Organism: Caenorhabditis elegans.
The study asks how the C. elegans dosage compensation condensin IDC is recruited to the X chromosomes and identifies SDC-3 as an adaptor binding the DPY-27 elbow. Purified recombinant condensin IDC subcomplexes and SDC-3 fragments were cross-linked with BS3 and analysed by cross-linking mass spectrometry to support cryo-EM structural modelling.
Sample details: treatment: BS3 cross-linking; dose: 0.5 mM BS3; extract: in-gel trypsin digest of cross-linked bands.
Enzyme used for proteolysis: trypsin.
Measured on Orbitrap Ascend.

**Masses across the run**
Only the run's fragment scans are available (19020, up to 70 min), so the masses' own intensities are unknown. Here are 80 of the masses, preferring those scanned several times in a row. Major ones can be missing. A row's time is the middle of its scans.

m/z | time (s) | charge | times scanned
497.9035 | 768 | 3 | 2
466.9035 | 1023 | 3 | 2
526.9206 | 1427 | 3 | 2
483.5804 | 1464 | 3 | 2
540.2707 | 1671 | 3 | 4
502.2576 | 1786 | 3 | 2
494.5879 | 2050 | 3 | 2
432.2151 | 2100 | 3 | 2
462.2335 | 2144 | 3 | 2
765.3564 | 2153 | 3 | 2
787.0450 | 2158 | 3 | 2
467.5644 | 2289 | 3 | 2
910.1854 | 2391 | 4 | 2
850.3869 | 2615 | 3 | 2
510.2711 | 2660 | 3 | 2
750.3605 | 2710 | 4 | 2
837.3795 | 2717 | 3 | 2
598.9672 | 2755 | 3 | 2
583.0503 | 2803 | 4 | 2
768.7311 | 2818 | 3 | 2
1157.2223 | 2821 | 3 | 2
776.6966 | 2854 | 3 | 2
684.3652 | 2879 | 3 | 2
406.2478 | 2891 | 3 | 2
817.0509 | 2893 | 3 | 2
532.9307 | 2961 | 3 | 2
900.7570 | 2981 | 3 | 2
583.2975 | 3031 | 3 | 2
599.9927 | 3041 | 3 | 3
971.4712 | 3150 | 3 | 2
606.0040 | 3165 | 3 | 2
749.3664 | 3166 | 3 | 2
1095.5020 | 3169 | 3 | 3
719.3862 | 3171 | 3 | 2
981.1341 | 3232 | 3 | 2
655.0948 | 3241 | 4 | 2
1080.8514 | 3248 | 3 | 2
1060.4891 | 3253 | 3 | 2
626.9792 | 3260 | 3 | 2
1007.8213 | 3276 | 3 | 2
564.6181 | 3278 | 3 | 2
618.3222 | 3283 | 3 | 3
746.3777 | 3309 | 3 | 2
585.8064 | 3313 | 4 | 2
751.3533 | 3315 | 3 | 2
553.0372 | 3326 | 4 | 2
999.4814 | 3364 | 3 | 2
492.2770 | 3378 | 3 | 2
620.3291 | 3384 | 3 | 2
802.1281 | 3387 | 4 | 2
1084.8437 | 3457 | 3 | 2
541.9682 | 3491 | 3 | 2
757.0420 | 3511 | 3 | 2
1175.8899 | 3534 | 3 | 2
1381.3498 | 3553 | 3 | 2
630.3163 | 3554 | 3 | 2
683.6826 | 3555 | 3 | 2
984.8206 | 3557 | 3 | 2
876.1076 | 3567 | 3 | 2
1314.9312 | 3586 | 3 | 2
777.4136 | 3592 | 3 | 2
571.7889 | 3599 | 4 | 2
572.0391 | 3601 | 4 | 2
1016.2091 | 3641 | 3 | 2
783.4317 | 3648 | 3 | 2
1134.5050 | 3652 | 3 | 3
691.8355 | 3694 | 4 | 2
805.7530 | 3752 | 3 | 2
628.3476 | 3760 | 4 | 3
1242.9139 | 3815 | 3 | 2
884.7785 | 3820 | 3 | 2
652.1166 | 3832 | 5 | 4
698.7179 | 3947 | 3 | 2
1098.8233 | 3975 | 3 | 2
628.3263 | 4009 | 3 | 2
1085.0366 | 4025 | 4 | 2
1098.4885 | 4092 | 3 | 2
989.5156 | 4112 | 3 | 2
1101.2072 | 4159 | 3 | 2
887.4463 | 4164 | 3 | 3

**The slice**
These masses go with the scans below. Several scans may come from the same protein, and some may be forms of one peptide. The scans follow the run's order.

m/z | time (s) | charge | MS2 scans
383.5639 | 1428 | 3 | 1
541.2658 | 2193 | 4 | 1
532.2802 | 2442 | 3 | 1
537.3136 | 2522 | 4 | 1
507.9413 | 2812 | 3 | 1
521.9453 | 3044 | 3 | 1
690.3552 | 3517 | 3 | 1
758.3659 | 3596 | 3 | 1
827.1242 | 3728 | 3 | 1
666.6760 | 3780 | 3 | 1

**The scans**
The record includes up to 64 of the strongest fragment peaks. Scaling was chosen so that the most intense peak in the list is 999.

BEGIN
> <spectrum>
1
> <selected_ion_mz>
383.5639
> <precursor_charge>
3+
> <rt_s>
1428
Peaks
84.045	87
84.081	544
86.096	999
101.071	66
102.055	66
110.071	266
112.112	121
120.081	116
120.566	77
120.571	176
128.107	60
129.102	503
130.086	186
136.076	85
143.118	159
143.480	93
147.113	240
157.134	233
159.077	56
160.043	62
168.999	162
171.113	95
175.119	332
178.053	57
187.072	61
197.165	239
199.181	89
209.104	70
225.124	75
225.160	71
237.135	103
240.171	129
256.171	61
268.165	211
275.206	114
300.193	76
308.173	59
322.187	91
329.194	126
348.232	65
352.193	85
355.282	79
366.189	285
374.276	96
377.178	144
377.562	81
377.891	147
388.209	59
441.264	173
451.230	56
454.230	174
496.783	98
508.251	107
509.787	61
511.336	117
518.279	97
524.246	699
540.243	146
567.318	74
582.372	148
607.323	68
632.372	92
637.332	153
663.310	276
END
Ions assigned:
84.045	E-H2O immonium
84.081	K-NH3 immonium
86.096	L/I immonium
101.071	Q immonium
102.055	E immonium
110.071	H immonium
112.112	a1
129.102	y1-H2O
130.086	y1-NH3
147.113	y1
240.171	a2
256.171	y4^2
268.165	b2
275.206	y2
308.173	int. AHV
322.187	int. IAH
348.232	y6^2
374.276	y3
377.562	precursor-H2O^3
377.891	precursor-NH3^3
388.209	b7^2
441.264	y8^2
451.230	int. EIAH
454.230	b4
496.783	y9-NH3^2
511.336	y4
567.318	b5
582.372	y5
Putative peptide: (+26)-LQGEIAHVKK 90%

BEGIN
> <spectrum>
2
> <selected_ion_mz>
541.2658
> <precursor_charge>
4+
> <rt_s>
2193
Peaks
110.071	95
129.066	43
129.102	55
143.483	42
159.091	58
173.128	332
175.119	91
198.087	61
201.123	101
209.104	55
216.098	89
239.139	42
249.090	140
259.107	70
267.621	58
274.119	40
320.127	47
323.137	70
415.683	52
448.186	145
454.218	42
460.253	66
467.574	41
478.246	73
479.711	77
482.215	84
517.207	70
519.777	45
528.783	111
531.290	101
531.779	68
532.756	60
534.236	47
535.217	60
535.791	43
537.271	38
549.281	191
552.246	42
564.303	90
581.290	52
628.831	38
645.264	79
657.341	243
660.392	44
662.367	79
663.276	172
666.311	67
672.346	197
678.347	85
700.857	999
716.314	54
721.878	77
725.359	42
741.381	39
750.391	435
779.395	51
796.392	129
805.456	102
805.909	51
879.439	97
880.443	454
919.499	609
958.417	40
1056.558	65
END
Ions assigned:
110.071	H immonium
159.091	W immonium
175.119	y1
249.090	b2
320.127	b3
448.186	b4
482.215	int. SWAH
517.207	b5-H2O
535.217	b5
645.264	b6-H2O
663.276	b6
672.346	y17^3
750.391	y12^2
805.909	y13-NH3^2
Putative peptide: M(ox)TAQSQGSWAHPEYIKRR 40%

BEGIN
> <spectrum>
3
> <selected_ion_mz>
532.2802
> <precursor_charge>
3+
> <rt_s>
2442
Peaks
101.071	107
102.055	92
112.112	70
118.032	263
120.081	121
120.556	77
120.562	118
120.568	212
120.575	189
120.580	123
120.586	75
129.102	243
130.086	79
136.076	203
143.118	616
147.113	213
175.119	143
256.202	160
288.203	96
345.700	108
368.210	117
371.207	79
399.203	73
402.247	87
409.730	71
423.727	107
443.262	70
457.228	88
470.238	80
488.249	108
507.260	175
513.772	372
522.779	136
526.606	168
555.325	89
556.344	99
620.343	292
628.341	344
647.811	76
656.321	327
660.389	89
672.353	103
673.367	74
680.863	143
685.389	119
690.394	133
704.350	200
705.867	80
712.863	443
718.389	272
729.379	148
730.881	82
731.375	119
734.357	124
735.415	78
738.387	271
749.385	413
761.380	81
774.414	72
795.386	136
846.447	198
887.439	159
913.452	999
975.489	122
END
Ions assigned:
101.071	Q immonium
102.055	E immonium
129.102	y1-H2O
130.086	y1-NH3
136.076	Y immonium
143.118	a1
147.113	y1
256.202	a2
423.727	b6^2
443.262	y4-CH4SO
488.249	b7^2
507.260	y4
526.606	precursor-NH3^3
555.325	b4
556.344	y5-CH4SO
620.343	y5
647.811	y10-NH3^2
656.321	y10^2
680.863	y11-CH4SO^2
685.389	y6-CH4SO
690.394	a5
704.350	y11-NH3^2
712.863	y11^2
718.389	b5
731.375	y6-H2O
749.385	y6
846.447	b6
975.489	b7
Putative peptide: (cam)-LLRDYQELM(ox)NVK 80%

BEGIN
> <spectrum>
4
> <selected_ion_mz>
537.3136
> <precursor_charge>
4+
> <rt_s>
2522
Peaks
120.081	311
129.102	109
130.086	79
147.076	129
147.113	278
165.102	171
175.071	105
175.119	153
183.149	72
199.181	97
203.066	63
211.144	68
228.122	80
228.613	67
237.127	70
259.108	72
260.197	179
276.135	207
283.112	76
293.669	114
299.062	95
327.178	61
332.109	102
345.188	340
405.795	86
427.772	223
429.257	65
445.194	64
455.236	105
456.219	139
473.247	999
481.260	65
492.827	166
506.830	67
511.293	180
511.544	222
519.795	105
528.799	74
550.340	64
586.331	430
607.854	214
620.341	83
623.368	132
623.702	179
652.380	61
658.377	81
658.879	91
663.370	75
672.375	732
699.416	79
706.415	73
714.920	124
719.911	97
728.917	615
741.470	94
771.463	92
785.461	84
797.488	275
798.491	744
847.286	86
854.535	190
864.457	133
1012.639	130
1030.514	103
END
Ions assigned: -
Putative peptide: unassigned

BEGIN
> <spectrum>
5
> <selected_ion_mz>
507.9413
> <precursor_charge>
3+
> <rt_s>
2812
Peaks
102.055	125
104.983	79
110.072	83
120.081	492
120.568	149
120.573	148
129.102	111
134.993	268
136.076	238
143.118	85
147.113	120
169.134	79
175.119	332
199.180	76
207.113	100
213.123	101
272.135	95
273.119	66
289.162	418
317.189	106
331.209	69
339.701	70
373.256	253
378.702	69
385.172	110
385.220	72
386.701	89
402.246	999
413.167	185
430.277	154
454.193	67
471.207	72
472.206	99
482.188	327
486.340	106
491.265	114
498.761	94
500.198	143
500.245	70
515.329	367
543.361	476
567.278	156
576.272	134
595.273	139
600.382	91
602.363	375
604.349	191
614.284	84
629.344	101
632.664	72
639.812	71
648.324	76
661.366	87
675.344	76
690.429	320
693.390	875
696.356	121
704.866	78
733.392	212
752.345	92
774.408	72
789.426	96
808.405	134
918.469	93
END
Ions assigned:
102.055	E immonium
129.102	y1-H2O
136.076	Y immonium
147.113	y1
199.180	a2
386.701	b6-NH3^2
491.265	y4
604.349	y5
639.812	y10-NH3^2
648.324	y10^2
661.366	b5
696.356	y11-NH3^2
704.866	y11^2
733.392	y6
789.426	b6
918.469	b7
Putative peptide: LLRDYQELMNVK 99%

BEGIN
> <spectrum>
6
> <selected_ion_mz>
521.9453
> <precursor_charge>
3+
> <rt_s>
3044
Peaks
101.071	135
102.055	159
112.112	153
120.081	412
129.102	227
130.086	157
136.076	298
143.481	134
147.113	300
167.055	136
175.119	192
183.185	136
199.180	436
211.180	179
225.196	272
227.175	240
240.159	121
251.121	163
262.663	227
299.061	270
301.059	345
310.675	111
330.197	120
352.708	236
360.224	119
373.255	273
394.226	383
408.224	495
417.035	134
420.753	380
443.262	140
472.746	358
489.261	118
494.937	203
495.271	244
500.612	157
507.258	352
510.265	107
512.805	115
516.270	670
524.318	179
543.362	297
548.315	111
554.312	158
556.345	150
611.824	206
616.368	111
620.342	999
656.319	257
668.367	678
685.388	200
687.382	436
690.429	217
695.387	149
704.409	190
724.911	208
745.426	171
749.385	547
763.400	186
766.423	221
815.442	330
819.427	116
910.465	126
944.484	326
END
Ions assigned:
101.071	Q immonium
102.055	E immonium
112.112	a1
129.102	y1-H2O
130.086	y1-NH3
136.076	Y immonium
147.113	y1
225.196	a2
262.663	b4^2
310.675	y5^2
360.224	y3
408.224	b6^2
443.262	y4-CH4SO
472.746	b7^2
500.612	precursor-CH4SO^3
507.258	y4
516.270	precursor-NH3^3
524.318	b4
556.345	y5-CH4SO
620.342	y5
656.319	y10^2
685.388	y6-CH4SO
687.382	b5
749.385	y6
815.442	b6
944.484	b7
Putative peptide: (+26)-LLRDYQELM(ox)NVK 75%

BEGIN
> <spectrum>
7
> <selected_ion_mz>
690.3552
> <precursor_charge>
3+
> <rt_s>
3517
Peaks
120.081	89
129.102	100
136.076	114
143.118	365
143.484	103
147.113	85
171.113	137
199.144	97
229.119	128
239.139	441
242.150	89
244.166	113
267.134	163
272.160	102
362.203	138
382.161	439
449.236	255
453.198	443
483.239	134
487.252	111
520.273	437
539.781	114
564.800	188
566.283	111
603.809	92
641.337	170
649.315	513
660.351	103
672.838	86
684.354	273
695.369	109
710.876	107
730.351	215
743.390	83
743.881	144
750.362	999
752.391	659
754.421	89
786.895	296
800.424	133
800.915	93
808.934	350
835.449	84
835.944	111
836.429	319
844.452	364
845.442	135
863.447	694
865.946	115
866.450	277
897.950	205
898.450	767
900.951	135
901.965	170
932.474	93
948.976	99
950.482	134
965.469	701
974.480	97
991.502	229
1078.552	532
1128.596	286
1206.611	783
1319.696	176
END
Ions assigned: -
Putative peptide: unidentified

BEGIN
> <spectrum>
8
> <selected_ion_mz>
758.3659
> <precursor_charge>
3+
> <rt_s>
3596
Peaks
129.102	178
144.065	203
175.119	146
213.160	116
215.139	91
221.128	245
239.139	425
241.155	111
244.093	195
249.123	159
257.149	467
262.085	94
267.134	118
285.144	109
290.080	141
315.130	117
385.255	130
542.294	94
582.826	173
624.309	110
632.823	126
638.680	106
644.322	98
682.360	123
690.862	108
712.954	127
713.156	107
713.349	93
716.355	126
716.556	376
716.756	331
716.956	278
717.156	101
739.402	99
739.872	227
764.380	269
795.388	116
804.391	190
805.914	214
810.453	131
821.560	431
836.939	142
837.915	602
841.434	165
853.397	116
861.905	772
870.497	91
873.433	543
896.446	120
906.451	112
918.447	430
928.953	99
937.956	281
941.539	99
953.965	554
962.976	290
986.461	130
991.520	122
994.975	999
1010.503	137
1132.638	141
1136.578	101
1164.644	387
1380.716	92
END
Ions assigned: -
Putative peptide: unassigned

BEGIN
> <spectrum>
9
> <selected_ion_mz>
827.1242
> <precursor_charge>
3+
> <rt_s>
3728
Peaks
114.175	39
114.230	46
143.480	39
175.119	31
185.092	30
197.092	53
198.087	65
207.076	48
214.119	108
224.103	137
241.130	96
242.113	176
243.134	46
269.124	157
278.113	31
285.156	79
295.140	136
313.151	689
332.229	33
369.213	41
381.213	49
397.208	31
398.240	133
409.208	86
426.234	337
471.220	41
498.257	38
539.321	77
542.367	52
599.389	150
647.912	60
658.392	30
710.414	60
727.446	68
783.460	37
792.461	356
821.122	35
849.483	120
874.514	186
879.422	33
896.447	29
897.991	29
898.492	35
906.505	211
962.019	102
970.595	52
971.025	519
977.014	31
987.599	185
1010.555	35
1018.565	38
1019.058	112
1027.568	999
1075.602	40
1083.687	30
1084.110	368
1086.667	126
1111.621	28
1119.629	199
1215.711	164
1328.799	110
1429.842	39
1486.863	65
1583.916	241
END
Ions assigned: -
Putative peptide: no reliable match

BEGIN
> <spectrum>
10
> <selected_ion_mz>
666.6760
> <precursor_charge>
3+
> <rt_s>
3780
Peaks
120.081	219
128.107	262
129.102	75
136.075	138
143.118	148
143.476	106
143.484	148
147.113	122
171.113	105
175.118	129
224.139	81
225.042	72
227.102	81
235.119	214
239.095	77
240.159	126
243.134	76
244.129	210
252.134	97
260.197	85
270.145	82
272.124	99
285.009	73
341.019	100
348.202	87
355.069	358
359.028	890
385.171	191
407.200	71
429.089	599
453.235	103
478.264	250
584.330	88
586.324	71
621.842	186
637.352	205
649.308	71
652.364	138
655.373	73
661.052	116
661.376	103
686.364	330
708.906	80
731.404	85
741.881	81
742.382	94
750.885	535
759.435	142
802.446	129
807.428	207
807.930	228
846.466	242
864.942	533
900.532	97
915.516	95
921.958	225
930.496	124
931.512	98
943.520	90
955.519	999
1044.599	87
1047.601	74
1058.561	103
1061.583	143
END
Ions assigned:
128.107	a1
175.118	y1
252.134	b2-H2O
270.145	b2
385.171	b3
586.324	y10^2
621.842	y11^2
686.364	y12^2
731.404	y6
741.881	y13-H2O^2
742.382	y13-H2O^2 isotope
750.885	y13^2
802.446	y7
807.428	y14^2
807.930	y14^2 isotope
864.942	y15^2
921.958	y16^2
930.496	y8
1058.561	y9
Putative peptide: (ac)-LNDLEEALQQAKEDLAR 75%

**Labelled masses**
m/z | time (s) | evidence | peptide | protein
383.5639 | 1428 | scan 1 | (+26)-LQGEIAHVKK | KRT2 of Homo sapiens (or a close relative), a contaminant
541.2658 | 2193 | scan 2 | M(ox)TAQSQGSWAHPEYIKRR (only a guess) | -
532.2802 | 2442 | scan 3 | (cam)-LLRDYQELM(ox)NVK (uncertain) | KRT2 of Homo sapiens (or a close relative), a contaminant, if the peptide is right
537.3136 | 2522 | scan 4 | unknown | -
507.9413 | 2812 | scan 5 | LLRDYQELMNVK | KRT2 of Homo sapiens (or a close relative), a contaminant
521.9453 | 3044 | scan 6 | (+26)-LLRDYQELM(ox)NVK (uncertain) | KRT2 of Homo sapiens (or a close relative), a contaminant, if the peptide is right
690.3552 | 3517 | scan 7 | unknown | -
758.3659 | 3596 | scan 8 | unknown | -
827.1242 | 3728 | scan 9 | unknown | -
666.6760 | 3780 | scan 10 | (ac)-LNDLEEALQQAKEDLAR (uncertain) | KRT2 of Homo sapiens (or a close relative), a contaminant, if the peptide is right

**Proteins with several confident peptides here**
- Scans 1 and 5: 2 peptides of Keratin, type II cytoskeletal 2 epidermal (KRT2, P35908, Homo sapiens), a common contaminant. These scans cover residues 406-415 and 459-470 of its 639 residues. Scans 3, 6 and 10 may belong here too.